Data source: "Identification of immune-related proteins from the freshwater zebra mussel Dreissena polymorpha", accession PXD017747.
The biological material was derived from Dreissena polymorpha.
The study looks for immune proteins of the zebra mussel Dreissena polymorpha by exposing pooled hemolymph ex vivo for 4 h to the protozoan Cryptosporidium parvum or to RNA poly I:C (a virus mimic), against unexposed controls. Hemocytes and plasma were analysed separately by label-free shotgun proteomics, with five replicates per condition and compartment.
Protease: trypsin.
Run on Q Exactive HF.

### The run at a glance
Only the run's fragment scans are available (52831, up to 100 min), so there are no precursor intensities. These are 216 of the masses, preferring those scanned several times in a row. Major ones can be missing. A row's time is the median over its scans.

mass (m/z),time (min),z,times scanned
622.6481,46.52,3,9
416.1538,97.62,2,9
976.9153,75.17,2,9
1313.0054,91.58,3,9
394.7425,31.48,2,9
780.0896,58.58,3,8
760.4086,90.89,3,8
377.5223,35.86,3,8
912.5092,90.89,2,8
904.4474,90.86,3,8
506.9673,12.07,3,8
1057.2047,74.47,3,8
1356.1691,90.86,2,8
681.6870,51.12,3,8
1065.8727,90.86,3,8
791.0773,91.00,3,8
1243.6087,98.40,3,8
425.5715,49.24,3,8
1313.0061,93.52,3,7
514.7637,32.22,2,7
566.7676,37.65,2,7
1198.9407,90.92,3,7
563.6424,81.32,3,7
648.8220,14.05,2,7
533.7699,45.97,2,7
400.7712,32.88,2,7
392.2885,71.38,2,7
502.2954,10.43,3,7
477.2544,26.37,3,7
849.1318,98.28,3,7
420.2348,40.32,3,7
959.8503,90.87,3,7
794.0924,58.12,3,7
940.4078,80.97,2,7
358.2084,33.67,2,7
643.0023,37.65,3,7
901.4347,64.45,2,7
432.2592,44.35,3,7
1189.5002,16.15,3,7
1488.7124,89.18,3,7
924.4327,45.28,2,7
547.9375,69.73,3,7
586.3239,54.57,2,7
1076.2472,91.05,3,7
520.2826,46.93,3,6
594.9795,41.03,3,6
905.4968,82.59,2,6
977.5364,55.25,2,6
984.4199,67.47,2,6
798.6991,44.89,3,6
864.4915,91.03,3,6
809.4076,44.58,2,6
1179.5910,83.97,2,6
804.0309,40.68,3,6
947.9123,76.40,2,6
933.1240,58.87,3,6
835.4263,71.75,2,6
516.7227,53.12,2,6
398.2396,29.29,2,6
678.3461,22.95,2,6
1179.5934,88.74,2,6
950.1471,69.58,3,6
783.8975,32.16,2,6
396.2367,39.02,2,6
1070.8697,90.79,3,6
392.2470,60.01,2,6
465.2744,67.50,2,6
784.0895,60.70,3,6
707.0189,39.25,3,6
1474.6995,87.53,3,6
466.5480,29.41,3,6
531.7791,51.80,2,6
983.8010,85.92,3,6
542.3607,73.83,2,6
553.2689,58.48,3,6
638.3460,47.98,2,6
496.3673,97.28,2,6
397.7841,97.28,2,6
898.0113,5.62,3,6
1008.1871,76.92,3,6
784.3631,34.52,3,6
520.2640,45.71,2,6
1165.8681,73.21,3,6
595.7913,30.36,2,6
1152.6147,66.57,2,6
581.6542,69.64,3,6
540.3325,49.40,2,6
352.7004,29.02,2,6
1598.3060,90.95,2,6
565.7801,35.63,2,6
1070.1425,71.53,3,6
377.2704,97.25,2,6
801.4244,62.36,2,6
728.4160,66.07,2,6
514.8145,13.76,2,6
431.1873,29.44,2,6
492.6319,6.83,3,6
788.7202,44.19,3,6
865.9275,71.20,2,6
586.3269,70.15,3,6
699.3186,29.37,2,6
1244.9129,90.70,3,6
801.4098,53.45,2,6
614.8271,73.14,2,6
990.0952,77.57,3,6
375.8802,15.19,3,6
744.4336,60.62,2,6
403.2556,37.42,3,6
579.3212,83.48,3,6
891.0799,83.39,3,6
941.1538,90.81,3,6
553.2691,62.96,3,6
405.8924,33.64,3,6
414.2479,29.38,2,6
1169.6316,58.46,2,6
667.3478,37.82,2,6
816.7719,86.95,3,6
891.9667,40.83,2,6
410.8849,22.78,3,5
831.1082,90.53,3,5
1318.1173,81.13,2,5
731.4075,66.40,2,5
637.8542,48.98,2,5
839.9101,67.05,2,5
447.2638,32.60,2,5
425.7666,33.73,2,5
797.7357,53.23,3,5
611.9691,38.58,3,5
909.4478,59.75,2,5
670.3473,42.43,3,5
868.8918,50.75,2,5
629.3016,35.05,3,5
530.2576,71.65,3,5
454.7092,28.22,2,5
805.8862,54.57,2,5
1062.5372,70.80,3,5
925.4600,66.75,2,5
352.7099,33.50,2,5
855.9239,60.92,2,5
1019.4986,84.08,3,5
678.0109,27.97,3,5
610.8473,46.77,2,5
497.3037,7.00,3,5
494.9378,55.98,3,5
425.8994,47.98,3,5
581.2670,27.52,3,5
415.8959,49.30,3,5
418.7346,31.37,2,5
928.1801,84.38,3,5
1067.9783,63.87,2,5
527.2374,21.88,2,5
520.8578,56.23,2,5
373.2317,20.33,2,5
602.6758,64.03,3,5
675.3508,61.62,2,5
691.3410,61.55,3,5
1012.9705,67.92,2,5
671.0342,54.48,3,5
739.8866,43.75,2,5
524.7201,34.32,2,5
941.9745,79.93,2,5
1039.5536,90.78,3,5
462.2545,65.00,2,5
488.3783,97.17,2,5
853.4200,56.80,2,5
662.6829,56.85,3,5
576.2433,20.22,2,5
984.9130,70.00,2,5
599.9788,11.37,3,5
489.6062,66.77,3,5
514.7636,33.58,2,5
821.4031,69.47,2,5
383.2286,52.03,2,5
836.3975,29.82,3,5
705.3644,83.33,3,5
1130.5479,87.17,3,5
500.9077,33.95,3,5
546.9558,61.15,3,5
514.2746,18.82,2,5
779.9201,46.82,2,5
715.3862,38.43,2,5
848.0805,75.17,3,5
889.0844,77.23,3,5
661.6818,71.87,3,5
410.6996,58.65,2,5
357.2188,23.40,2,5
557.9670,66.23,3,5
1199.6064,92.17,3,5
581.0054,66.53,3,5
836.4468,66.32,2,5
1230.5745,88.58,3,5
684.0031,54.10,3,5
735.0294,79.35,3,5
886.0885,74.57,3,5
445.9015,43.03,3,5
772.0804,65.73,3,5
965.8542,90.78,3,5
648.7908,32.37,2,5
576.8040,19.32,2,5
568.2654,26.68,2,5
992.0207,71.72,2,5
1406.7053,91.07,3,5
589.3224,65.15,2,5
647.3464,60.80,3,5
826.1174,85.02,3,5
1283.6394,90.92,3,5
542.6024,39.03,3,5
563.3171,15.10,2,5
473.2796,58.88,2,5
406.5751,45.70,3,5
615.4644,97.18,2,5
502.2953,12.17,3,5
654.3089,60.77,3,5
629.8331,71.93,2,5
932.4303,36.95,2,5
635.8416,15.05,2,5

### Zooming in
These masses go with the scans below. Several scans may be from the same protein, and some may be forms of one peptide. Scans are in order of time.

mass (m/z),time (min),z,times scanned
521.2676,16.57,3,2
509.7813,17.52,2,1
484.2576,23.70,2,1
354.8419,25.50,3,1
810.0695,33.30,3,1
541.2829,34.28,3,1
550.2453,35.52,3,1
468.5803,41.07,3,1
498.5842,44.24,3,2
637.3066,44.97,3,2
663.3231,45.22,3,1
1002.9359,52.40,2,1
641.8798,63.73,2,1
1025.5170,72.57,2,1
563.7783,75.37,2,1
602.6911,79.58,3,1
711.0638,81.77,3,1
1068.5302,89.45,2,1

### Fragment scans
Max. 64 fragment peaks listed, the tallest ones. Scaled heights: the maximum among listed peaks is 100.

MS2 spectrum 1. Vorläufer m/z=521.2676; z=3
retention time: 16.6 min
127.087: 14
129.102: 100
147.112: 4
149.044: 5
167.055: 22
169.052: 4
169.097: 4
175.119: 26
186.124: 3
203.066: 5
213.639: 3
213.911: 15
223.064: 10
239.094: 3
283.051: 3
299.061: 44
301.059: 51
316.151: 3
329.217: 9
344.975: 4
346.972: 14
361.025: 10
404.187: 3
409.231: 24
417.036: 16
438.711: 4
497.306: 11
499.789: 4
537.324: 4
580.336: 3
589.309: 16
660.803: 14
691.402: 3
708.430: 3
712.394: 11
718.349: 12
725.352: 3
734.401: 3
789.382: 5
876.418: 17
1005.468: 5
Annotated peaks: y1 = 175.12 | internal SDL = 316.15 | b3 = 329.22 | y3 = 404.19 | y8^2 = 438.71 | y5 = 589.31 | y12^2 = 660.80 | y6 = 718.35 | y7 = 789.38 | y8 = 876.42 | y9 = 1005.47
Assignment: LKSDLESAEGKNDR
ID confidence: 0.99
Protein: Myosin motor domain-containing protein (DPMN_000729, A0A9D4MHX9)

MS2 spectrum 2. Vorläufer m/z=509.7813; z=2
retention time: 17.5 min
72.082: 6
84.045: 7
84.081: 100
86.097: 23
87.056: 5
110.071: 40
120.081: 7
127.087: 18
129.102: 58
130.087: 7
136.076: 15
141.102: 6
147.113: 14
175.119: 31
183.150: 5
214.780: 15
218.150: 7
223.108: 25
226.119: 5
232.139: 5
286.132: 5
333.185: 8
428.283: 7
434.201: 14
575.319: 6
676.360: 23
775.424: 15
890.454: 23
Annotated peaks: immonium V = 72.08 | immonium E-18 = 84.05 | immonium K-17 = 84.08 | immonium L/I = 86.10 | y1 = 175.12 | y4-17^2 = 223.11 | b2-18 = 226.12 | y3 = 333.19 | y5 = 575.32 | y6 = 676.36 | y7 = 775.42 | y8 = 890.45
Assignment: KDVTLEASR
ID confidence: 0.99
Protein: Serine/threonine-protein phosphatase 2A 55 kDa regulatory subunit B (DPMN_098392, A0A9D4LEL6)

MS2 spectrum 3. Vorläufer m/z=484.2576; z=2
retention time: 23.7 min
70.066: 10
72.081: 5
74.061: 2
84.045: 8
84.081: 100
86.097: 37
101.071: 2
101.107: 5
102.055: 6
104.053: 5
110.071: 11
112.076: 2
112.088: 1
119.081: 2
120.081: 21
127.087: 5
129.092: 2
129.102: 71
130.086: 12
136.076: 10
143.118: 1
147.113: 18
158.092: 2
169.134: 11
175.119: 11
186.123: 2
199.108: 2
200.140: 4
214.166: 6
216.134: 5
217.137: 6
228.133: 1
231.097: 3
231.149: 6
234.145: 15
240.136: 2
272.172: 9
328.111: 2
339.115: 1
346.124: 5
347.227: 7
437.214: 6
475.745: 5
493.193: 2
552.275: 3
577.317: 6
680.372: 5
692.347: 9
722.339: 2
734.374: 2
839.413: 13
Annotated peaks: immonium T = 74.06 | immonium E-18 = 84.05 | immonium K-17 = 84.08 | immonium L/I = 86.10 | a1 = 101.11 | immonium E = 102.06 | immonium F = 120.08 | y1-18 = 129.10 | y1-17 = 130.09 | y1 = 147.11 | y2-18 = 216.13 | y2 = 234.15 | internal DTE = 346.12 | y3 = 347.23 | p-17^2 = 475.75 | internal FDTE = 493.19 | y5 = 577.32 | y6 = 692.35 | b6 = 734.37 | y7 = 839.41
Assignment: KFDTELSK
ID confidence: 0.99
Protein: Myosin motor domain-containing protein (DPMN_000729, A0A9D4MHX9)

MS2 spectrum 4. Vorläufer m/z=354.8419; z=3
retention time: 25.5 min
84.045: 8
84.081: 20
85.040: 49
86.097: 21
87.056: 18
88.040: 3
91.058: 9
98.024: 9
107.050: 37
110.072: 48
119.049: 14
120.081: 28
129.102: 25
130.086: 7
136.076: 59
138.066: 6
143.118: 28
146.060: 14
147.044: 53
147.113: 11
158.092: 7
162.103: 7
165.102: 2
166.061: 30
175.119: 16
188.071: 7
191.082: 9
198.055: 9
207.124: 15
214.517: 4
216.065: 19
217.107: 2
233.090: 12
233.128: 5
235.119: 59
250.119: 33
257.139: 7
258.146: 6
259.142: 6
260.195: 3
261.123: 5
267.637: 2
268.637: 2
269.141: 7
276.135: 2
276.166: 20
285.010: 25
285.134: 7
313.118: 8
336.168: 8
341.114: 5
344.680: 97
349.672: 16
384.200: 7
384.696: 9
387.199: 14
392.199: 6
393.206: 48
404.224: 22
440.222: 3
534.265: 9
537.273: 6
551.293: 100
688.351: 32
Annotated peaks: immonium Q-17 = 84.05 | a1 = 87.06 | immonium H = 110.07 | immonium F = 120.08 | immonium Y = 136.08 | y1-17 = 158.09 | y1 = 175.12 | internal PH-28 = 207.12 | internal YP-28 = 233.13 | internal PH = 235.12 | a2 = 250.12 | internal HF-28 = 257.14 | y2-17 = 259.14 | internal YP = 261.12 | y4-17^2 = 267.64 | internal FQ = 276.14 | y2 = 276.17 | internal HF = 285.13 | y5-17^2 = 336.17 | y5^2 = 344.68 | y6-18^2 = 384.20 | y6-17^2 = 384.70 | y3-17 = 387.20 | y6^2 = 393.21 | y3 = 404.22 | y4-17 = 534.27 | y4 = 551.29 | y5 = 688.35
Assignment: NYPHFQTR
ID confidence: 0.99
Protein: Uncharacterized protein (DPMN_044579, A0A9D4HYY8)

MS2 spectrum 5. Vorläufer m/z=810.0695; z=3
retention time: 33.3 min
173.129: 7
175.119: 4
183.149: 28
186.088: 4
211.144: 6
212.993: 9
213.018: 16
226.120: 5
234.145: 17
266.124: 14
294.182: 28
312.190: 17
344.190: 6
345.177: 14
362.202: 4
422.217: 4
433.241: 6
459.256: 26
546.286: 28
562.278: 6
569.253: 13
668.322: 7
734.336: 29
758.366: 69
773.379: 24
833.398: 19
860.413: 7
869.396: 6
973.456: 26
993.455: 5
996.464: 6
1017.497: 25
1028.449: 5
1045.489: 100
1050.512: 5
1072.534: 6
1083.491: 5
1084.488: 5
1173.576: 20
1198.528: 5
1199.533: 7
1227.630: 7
Annotated peaks: internal PI-28 = 183.15 | internal GQ = 186.09 | internal PI = 211.14 | internal QP = 226.12 | y2 = 234.15 | internal PIT-18 = 294.18 | internal PIT = 312.19 | y3-18 = 344.19 | y3-17 = 345.18 | y3 = 362.20 | y4 = 459.26 | y5 = 546.29 | y7 = 758.37 | b7 = 773.38 | b8 = 860.41 | y8-17 = 869.40 | y9 = 973.46 | a10 = 1017.50 | b10-17 = 1028.45 | b10 = 1045.49 | y10 = 1072.53 | y11 = 1173.58
Assignment: AIRETSDSGQPITVSQPDSPQSK
ID confidence: 0.99
Protein: Iron-sulfur cluster transfer protein NUBPL (DPMN_152002, A0A9D4FJK8)

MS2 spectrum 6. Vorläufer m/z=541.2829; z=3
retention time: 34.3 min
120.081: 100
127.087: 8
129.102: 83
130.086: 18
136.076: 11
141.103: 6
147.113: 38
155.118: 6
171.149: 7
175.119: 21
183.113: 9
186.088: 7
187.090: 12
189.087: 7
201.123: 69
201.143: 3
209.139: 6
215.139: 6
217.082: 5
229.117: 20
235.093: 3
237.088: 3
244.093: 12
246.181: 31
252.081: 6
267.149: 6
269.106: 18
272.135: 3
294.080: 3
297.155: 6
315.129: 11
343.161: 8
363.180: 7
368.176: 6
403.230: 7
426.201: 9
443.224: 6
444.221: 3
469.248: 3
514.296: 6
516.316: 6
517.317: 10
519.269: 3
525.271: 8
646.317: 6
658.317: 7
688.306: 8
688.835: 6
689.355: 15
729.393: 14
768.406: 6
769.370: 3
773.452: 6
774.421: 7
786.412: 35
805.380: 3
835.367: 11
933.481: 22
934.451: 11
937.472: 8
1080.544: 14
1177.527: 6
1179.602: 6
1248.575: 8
Annotated peaks: immonium F = 120.08 | y1-18 = 129.10 | y1-17 = 130.09 | y1 = 147.11 | b2-17 = 183.11 | internal AN = 186.09 | internal EV-28 = 201.12 | internal EV = 229.12 | internal NE = 244.09 | y2 = 246.18 | internal DR = 272.14 | b3-17 = 297.16 | internal ANE = 315.13 | internal NEV = 343.16 | b4-17 = 426.20 | b4 = 443.22 | y4 = 517.32 | b5-17 = 525.27 | y11-17^2 = 646.32 | b12^2 = 688.84 | b6 = 689.36 | y6 = 729.39 | y7-18 = 768.41 | y7-17 = 769.37 | y7 = 786.41 | y8 = 933.48 | y9 = 1080.54 | y10 = 1179.60
Assignment: KANEVFFGPDRDVK
ID confidence: 0.99
Protein: Uncharacterized protein (DPMN_044579, A0A9D4HYY8)

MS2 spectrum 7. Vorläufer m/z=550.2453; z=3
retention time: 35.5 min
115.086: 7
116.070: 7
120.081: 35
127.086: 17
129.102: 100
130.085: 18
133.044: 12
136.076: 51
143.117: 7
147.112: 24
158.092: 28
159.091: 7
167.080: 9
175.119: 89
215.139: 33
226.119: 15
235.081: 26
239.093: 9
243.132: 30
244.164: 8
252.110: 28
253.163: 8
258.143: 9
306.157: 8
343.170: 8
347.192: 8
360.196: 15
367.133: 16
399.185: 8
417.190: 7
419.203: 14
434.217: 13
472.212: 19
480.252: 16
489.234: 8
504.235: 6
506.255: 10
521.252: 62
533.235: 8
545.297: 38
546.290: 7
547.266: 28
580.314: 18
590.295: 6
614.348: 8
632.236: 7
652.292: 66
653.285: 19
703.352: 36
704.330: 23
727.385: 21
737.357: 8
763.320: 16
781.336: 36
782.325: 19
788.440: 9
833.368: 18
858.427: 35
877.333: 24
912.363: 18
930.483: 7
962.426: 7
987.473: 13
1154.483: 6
Annotated peaks: y1-17 = 158.09 | y1 = 175.12 | b2-17 = 235.08 | b2 = 252.11 | y2 = 306.16 | b3 = 367.13 | y3-17 = 417.19 | y3 = 434.22 | y4 = 521.25 | b5-18 = 590.30 | y5 = 652.29 | b6 = 737.36 | y6-18 = 763.32 | y6 = 781.34 | y7 = 912.36 | y9 = 1154.48
Assignment: NHDKLEMEMSQMR
ID confidence: 0.99
Protein: Myosin motor domain-containing protein (DPMN_000729, A0A9D4MHX9)

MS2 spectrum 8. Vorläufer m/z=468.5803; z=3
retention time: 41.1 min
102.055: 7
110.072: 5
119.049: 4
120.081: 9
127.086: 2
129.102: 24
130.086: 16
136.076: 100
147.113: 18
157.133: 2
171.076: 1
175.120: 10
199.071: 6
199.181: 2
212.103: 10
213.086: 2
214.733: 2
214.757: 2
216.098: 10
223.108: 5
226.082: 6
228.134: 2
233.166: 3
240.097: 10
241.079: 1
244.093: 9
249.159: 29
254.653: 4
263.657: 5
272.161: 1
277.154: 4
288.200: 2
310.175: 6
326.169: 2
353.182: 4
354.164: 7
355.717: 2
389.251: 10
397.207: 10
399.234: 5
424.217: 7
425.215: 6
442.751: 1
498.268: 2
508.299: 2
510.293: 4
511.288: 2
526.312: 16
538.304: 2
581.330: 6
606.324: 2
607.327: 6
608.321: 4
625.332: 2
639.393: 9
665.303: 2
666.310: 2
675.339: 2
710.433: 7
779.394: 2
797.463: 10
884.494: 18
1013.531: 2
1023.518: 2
Annotated peaks: immonium E = 102.06 | immonium H = 110.07 | immonium Y = 136.08 | y1 = 175.12 | internal NE-28 = 216.10 | internal NE-18 = 226.08 | internal LN = 228.13 | internal NE = 244.09 | a2 = 249.16 | y4-18^2 = 254.65 | y4^2 = 263.66 | internal SAL = 272.16 | b2 = 277.15 | y2 = 288.20 | y6^2 = 355.72 | y3 = 389.25 | y7^2 = 399.23 | y8^2 = 442.75 | y9-18^2 = 498.27 | y4-18 = 508.30 | y4 = 526.31 | y5 = 639.39 | y6 = 710.43 | y7 = 797.46 | y8 = 884.49 | y9 = 1013.53
Assignment: YLNESSALHTLR
ID confidence: 0.99
Protein: Myosin motor domain-containing protein (DPMN_000729, A0A9D4MHX9)

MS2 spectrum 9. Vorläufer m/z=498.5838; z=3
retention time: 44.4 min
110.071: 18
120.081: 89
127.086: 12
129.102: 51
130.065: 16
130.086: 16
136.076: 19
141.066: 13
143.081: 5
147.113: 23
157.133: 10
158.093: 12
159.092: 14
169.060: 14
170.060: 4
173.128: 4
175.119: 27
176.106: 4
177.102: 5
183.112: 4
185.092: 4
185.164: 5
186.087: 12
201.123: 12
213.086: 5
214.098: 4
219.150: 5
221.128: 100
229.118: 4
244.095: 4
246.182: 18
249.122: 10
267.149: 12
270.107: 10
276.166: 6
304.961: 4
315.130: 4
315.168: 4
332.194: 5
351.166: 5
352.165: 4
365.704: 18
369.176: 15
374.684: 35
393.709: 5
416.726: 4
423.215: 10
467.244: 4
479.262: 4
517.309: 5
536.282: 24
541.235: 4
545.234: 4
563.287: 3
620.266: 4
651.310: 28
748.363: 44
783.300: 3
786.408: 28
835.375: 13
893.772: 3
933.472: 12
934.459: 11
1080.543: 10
Against scan 6, this peptide measures about 128.10 Da lighter. The peaks in common include that scan's y1, y2, y4, y7, y8 and y9. Moved by the same mass: that scan's b4 to 315.13 (b3 here).
Annotated peaks: immonium F = 120.08 | y1-18 = 129.10 | y1-17 = 130.09 | y1 = 147.11 | a2 = 158.09 | b2-17 = 169.06 | b2 = 186.09 | y2 = 246.18 | internal GPD = 270.11 | b3 = 315.13 | internal FFG = 352.17 | y7^2 = 393.71 | y8^2 = 467.24 | y4 = 517.31 | y7 = 786.41 | y8 = 933.47 | y9 = 1080.54
Assignment: ANEVFFGPDRDVK
ID confidence: 0.99
Protein: Uncharacterized protein (DPMN_044579, A0A9D4HYY8)

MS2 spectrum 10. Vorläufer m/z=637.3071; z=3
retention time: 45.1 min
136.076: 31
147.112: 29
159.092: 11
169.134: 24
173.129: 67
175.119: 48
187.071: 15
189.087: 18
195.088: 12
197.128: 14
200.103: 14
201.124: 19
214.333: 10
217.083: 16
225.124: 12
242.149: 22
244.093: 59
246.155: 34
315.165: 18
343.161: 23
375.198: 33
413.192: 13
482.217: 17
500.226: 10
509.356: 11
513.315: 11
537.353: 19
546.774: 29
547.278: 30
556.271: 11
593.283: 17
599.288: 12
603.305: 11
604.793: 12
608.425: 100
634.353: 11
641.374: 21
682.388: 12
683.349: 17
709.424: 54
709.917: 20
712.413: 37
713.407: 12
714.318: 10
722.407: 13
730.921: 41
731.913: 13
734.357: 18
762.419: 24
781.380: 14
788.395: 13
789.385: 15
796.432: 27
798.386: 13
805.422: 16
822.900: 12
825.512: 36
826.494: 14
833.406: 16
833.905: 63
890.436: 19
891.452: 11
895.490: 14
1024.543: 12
Annotated peaks: immonium W = 159.09 | y1 = 175.12 | a2 = 189.09 | b2 = 217.08 | y3 = 375.20 | y5 = 603.31 | y6 = 789.39 | y7 = 890.44
Assignment: SETEVQSEKTWLDAER as its M+2 isotope
ID confidence: 0.80
Could also be: none of these, probability 0.20
Protein: Myosin motor domain-containing protein (DPMN_000729, A0A9D4MHX9), if the peptide is right

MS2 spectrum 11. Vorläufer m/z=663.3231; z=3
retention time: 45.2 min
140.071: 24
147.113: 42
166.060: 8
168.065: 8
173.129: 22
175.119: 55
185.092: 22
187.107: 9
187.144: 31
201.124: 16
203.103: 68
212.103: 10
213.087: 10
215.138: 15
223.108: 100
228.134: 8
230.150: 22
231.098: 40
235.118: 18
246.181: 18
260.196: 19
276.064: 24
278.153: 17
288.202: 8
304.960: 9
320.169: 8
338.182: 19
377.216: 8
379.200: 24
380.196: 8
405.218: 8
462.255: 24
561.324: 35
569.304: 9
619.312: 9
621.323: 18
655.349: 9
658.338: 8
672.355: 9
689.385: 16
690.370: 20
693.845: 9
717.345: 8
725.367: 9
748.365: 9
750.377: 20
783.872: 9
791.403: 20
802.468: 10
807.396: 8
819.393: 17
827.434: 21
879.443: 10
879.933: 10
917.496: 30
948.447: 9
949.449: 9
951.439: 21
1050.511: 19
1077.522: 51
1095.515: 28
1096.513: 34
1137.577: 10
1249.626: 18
Annotated peaks: y1 = 147.11 | a2 = 203.10 | b2-18 = 213.09 | b2 = 231.10 | y2 = 278.15 | y3 = 379.20 | y5 = 621.32 | y11^2 = 693.85 | y6 = 750.38 | y14^2 = 879.44 | y10 = 1249.63
Assignment: TEEELHEKELELETMK
ID confidence: 0.99
Protein: Myosin motor domain-containing protein (DPMN_000729, A0A9D4MHX9)

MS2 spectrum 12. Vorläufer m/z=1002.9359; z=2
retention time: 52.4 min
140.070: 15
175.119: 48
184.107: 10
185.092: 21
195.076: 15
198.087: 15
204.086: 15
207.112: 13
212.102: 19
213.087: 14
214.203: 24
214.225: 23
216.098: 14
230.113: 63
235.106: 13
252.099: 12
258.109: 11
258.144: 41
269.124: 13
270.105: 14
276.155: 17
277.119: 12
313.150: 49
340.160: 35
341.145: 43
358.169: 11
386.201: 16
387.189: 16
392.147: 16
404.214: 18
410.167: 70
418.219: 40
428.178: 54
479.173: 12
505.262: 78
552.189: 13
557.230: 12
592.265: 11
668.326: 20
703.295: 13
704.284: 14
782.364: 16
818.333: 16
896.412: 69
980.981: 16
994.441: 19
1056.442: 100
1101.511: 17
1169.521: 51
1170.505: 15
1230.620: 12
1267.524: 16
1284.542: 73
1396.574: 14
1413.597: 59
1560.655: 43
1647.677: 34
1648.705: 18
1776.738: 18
Annotated peaks: internal GAS-18 = 198.09 | internal SF-28 = 207.11 | b2-18 = 212.10 | b2-17 = 213.09 | internal GAS = 216.10 | b2 = 230.11 | internal SF = 235.11 | internal QE = 258.11 | y2-18 = 258.14 | b3-18 = 269.12 | b3-17 = 270.11 | y2 = 276.16 | internal FE = 277.12 | b4-18 = 340.16 | b4-17 = 341.15 | b4 = 358.17 | y3-18 = 386.20 | y3-17 = 387.19 | internal FED = 392.15 | y3 = 404.21 | b5-17 = 428.18 | y4 = 505.26 | internal C(+57.02)NNY = 552.19 | b6 = 592.27 | y5 = 668.33 | b7-18 = 703.30 | b7-17 = 704.28 | y6 = 782.36 | b8-18 = 818.33 | y7 = 896.41 | y8 = 1056.44 | y9 = 1169.52 | y10-17 = 1267.52 | y10 = 1284.54 | y11-17 = 1396.57 | y11 = 1413.60 | y12 = 1560.66 | y13 = 1647.68
Assignment: QTGASFEDLC(+57.02)NNYTQEK
ID confidence: 0.99
Protein: Myosin motor domain-containing protein (DPMN_000729, A0A9D4MHX9)

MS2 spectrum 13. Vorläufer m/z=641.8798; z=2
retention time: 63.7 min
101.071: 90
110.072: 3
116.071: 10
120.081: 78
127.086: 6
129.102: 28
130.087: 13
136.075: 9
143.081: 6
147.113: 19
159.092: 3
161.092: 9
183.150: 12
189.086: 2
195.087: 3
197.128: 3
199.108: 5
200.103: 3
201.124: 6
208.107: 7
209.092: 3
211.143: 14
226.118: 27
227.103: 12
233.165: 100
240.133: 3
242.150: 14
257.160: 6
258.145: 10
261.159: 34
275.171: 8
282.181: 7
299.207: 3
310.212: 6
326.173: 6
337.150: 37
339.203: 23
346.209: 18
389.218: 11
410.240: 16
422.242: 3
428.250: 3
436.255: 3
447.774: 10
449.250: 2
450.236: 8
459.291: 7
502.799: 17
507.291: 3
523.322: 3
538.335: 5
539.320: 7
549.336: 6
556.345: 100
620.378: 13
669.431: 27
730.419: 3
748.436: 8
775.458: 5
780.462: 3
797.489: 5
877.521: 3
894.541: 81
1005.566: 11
Annotated peaks: immonium Q = 101.07 | immonium F = 120.08 | y1-18 = 129.10 | y1-17 = 130.09 | y1 = 147.11 | internal LP-28 = 183.15 | internal AQ = 200.10 | internal LP = 211.14 | internal QP = 226.12 | a2 = 233.17 | internal LQ = 242.15 | y2-18 = 257.16 | y2-17 = 258.15 | b2 = 261.16 | y2 = 275.17 | internal PLA = 282.18 | internal LQP = 339.20 | y3 = 346.21 | b3 = 389.22 | internal PLAQ = 410.24 | internal PQLP = 436.26 | y8^2 = 447.77 | y4 = 459.29 | y5-17 = 539.32 | internal PQLPL = 549.34 | y5 = 556.35 | internal PQLPLA = 620.38 | y6 = 669.43 | y7-17 = 780.46 | y7 = 797.49 | y8-17 = 877.52 | y8 = 894.54 | y9-17 = 1005.57
Assignment: FLQPQLPLAQK
ID confidence: 0.99
Protein: Uncharacterized protein (DPMN_044579, A0A9D4HYY8)

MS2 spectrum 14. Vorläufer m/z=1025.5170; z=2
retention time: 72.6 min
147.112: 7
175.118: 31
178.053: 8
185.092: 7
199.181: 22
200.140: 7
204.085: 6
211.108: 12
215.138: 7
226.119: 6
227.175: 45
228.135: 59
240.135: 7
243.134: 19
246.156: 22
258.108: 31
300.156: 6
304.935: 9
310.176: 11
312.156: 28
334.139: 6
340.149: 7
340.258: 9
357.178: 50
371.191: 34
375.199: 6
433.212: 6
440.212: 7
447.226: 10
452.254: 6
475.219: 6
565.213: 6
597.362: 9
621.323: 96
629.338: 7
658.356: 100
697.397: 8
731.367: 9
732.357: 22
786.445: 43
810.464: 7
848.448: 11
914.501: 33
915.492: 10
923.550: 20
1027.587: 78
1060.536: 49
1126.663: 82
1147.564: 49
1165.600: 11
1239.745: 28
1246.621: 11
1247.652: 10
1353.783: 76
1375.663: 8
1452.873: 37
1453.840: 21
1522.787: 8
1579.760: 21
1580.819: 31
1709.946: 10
Annotated peaks: y1 = 147.11 | a2 = 200.14 | b2-17 = 211.11 | b2 = 228.14 | internal ELG = 300.16 | y2 = 310.18 | internal PDV = 312.16 | internal GFE = 334.14 | b3-17 = 340.15 | b3 = 357.18 | internal QEL = 371.19 | internal PDVQ = 440.21 | internal ELGF = 447.23 | b4-18 = 452.25 | internal PDVY = 475.22 | y5 = 621.32 | y6-18 = 731.37 | y6-17 = 732.36 | y7 = 848.45 | y9 = 1060.54 | y10 = 1147.56 | y11 = 1246.62 | y12 = 1375.66 | y14 = 1579.76
Assignment: VQELGFEVSPDVQPDVYK as its M+1 isotope
ID confidence: 0.99
Protein: Tyrosine specific protein phosphatases domain-containing protein (DPMN_122765, A0A9D4GT24)

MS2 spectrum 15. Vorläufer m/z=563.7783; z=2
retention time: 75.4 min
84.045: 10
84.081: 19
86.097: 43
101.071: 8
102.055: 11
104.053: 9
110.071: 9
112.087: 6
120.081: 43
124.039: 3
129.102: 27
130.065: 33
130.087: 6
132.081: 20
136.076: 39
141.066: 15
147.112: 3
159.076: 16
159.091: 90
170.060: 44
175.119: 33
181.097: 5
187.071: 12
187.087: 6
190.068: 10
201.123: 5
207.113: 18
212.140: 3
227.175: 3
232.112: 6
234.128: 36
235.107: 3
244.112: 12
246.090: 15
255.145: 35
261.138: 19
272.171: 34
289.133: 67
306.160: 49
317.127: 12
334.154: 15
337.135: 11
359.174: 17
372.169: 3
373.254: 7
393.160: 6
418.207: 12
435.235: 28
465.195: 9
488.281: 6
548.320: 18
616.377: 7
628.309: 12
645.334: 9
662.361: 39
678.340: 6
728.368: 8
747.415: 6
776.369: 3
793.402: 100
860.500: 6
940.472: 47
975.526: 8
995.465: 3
Annotated peaks: immonium L/I = 86.10 | immonium M = 104.05 | immonium R-17 = 112.09 | immonium F = 120.08 | immonium Y = 136.08 | immonium W = 159.09 | y1 = 175.12 | internal MN = 246.09 | y2-17 = 255.15 | y2 = 272.17 | a2 = 306.16 | b2 = 334.15 | internal MNL = 359.17 | internal FMN = 393.16 | y3-17 = 418.21 | y3 = 435.24 | b3 = 465.20 | y4 = 548.32 | y5-17 = 645.33 | y5 = 662.36 | y6-17 = 776.37 | y6 = 793.40 | y7 = 940.47
Assignment: WFMNLYPR
ID confidence: 0.99
Protein: Uncharacterized protein (DPMN_044579, A0A9D4HYY8)

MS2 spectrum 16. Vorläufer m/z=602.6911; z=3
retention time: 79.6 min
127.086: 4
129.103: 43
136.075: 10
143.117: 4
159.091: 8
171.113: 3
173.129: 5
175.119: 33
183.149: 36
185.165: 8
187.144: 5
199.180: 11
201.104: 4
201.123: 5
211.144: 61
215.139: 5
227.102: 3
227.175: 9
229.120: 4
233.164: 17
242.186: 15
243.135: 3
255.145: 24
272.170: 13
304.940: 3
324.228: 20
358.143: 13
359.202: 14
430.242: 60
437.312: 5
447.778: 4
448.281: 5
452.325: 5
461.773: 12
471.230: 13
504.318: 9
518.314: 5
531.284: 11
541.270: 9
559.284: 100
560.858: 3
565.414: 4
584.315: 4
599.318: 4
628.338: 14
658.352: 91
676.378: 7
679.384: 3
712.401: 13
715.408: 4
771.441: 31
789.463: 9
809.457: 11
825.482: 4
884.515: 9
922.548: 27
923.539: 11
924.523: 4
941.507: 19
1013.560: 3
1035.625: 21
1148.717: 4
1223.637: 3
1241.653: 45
Annotated peaks: y1 = 175.12 | a2 = 183.15 | internal LL-28 = 199.18 | internal VE-28 = 201.12 | b2 = 211.14 | internal EL-28 = 215.14 | internal LL = 227.18 | internal VE = 229.12 | internal LK = 242.19 | internal EL = 243.14 | y2-17 = 255.15 | y2 = 272.17 | b3 = 324.23 | internal PME = 358.14 | y3 = 359.20 | y4 = 430.24 | b4 = 437.31 | internal PLLK = 452.33 | b8^2 = 461.77 | internal PMEL = 471.23 | b9^2 = 518.31 | y5-18 = 541.27 | y5 = 559.28 | b5 = 565.41 | y6 = 658.35 | y12-18^2 = 676.38 | y7 = 771.44 | y14-18^2 = 789.46 | y8 = 884.52 | b8 = 922.55 | y9 = 1013.56 | b9 = 1035.63 | b10 = 1148.72 | y11-18 = 1223.64 | y11 = 1241.65
Assignment: IPLLKPMELLVEASPR
ID confidence: 0.99
Protein: Serine/threonine-protein phosphatase 2A 55 kDa regulatory subunit B (DPMN_098392, A0A9D4LEL6)

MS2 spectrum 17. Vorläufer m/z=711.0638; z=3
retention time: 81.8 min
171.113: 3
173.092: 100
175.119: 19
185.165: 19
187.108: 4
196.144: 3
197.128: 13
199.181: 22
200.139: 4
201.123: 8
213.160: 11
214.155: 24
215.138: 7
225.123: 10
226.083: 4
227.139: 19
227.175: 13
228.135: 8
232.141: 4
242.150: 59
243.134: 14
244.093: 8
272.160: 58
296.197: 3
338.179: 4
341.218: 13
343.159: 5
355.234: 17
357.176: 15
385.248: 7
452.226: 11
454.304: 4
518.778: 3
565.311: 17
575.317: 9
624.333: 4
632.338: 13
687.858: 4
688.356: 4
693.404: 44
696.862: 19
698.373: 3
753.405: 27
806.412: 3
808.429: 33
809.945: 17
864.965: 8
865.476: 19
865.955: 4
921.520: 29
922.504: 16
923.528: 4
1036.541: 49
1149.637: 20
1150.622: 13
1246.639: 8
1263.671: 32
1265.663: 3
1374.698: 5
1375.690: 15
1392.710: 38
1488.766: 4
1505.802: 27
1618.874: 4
Annotated peaks: internal AV = 171.11 | b2 = 173.09 | y1 = 175.12 | internal VL-28 = 185.17 | internal II-28 = 199.18 | internal NL-28 = 200.14 | internal VL = 213.16 | internal LQ-28 = 214.16 | internal IE-28 = 215.14 | internal IE-18 = 225.12 | internal EN-18 = 226.08 | internal II = 227.18 | internal NL = 228.14 | internal LQ = 242.15 | internal IE = 243.13 | internal EN = 244.09 | b3 = 272.16 | y2 = 338.18 | internal VLQ = 341.22 | internal NLD = 343.16 | internal LQI = 355.23 | internal IEN = 357.18 | b4 = 385.25 | y3 = 452.23 | internal VLQI = 454.30 | y8^2 = 518.78 | y4 = 565.31 | y9^2 = 575.32 | y10^2 = 632.34 | y11-18^2 = 687.86 | y11-17^2 = 688.36 | y5 = 693.40 | y11^2 = 696.86 | y12^2 = 753.41 | y6 = 808.43 | y13^2 = 809.95 | y14-18^2 = 864.97 | y7 = 921.52 | y8 = 1036.54 | y9 = 1149.64 | y10-17 = 1246.64 | y10 = 1263.67 | y11-18 = 1374.70 | y11-17 = 1375.69 | y11 = 1392.71 | y12-17 = 1488.77 | y12 = 1505.80 | y13 = 1618.87
Assignment: TAVLQIIENLDIDKLNYR
ID confidence: 0.99
Protein: Myosin motor domain-containing protein (DPMN_000729, A0A9D4MHX9)

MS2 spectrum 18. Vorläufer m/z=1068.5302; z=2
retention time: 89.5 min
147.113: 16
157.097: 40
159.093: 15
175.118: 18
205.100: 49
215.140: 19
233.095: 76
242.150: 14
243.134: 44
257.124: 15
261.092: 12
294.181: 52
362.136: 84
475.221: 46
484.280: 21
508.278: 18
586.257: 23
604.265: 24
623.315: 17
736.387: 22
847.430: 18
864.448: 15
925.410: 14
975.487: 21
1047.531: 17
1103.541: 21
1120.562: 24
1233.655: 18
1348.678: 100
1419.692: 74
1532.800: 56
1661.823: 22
Annotated peaks: y1 = 147.11 | a2 = 205.10 | internal EL-28 = 215.14 | b2 = 233.10 | internal LQ = 242.15 | internal EL = 243.13 | internal QQ = 257.12 | internal ME = 261.09 | y2 = 294.18 | b3 = 362.14 | b4 = 475.22 | y4 = 508.28 | b5-18 = 586.26 | b5 = 604.27 | y6 = 736.39 | y7-17 = 847.43 | y7 = 864.45 | y8-17 = 975.49 | y9-17 = 1103.54 | y9 = 1120.56 | y10 = 1233.66 | y11 = 1348.68 | y12 = 1419.69 | y13 = 1532.80 | y14 = 1661.82
Assignment: TMELELADLQQQLDDVFK
ID confidence: 0.99
Protein: Myosin motor domain-containing protein (DPMN_000729, A0A9D4MHX9)

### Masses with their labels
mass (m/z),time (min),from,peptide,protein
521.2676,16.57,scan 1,LKSDLESAEGKNDR,Myosin motor domain-containing protein (A0A9D4MHX9)
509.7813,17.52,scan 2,KDVTLEASR,Serine/threonine-protein phosphatase 2A 55 kDa regulatory subunit B (A0A9D4LEL6)
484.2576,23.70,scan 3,KFDTELSK,Myosin motor domain-containing protein (A0A9D4MHX9)
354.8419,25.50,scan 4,NYPHFQTR,Uncharacterized protein (A0A9D4HYY8)
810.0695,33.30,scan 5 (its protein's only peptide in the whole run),AIRETSDSGQPITVSQPDSPQSK,Iron-sulfur cluster transfer protein NUBPL (A0A9D4FJK8) (rests on one peptide)
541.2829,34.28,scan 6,KANEVFFGPDRDVK,Uncharacterized protein (A0A9D4HYY8)
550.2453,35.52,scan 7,NHDKLEMEMSQMR,Myosin motor domain-containing protein (A0A9D4MHX9)
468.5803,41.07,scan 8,YLNESSALHTLR,Myosin motor domain-containing protein (A0A9D4MHX9)
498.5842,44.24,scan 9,ANEVFFGPDRDVK,Uncharacterized protein (A0A9D4HYY8)
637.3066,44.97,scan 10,SETEVQSEKTWLDAER as its M+2 isotope (uncertain),"Myosin motor domain-containing protein (A0A9D4MHX9), if the peptide is right"
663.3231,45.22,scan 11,TEEELHEKELELETMK,Myosin motor domain-containing protein (A0A9D4MHX9)
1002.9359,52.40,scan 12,QTGASFEDLC(+57.02)NNYTQEK,Myosin motor domain-containing protein (A0A9D4MHX9)
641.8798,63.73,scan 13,FLQPQLPLAQK,Uncharacterized protein (A0A9D4HYY8)
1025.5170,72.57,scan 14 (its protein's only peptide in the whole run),VQELGFEVSPDVQPDVYK as its M+1 isotope,Tyrosine specific protein phosphatases domain-containing protein (A0A9D4GT24) (rests on one peptide)
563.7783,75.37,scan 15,WFMNLYPR,Uncharacterized protein (A0A9D4HYY8)
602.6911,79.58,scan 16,IPLLKPMELLVEASPR,Serine/threonine-protein phosphatase 2A 55 kDa regulatory subunit B (A0A9D4LEL6)
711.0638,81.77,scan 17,TAVLQIIENLDIDKLNYR,Myosin motor domain-containing protein (A0A9D4MHX9)
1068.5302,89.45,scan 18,TMELELADLQQQLDDVFK,Myosin motor domain-containing protein (A0A9D4MHX9)

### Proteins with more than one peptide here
- Scans 1, 3, 7, 8, 11, 12, 17 and 18: 8 peptides of Myosin motor domain-containing protein (DPMN_000729, A0A9D4MHX9). These scans cover residues 732-743, 1110-1126, 1439-1456, 1544-1559, 1631-1643, 1755-1762, 1798-1811 and 2002-2019 of its 2023 residues. Scan 10 may belong here too.
- Scans 2 and 16: 2 peptides of Serine/threonine-protein phosphatase 2A 55 kDa regulatory subunit B (DPMN_098392, A0A9D4LEL6). These scans cover residues 197-212 and 418-426 of its 489 residues.
- Scans 4, 6, 9, 13 and 15: 5 peptides of Uncharacterized protein (DPMN_044579, A0A9D4HYY8). These scans cover residues 51-61, 67-88 and 104-111 of its 169 residues.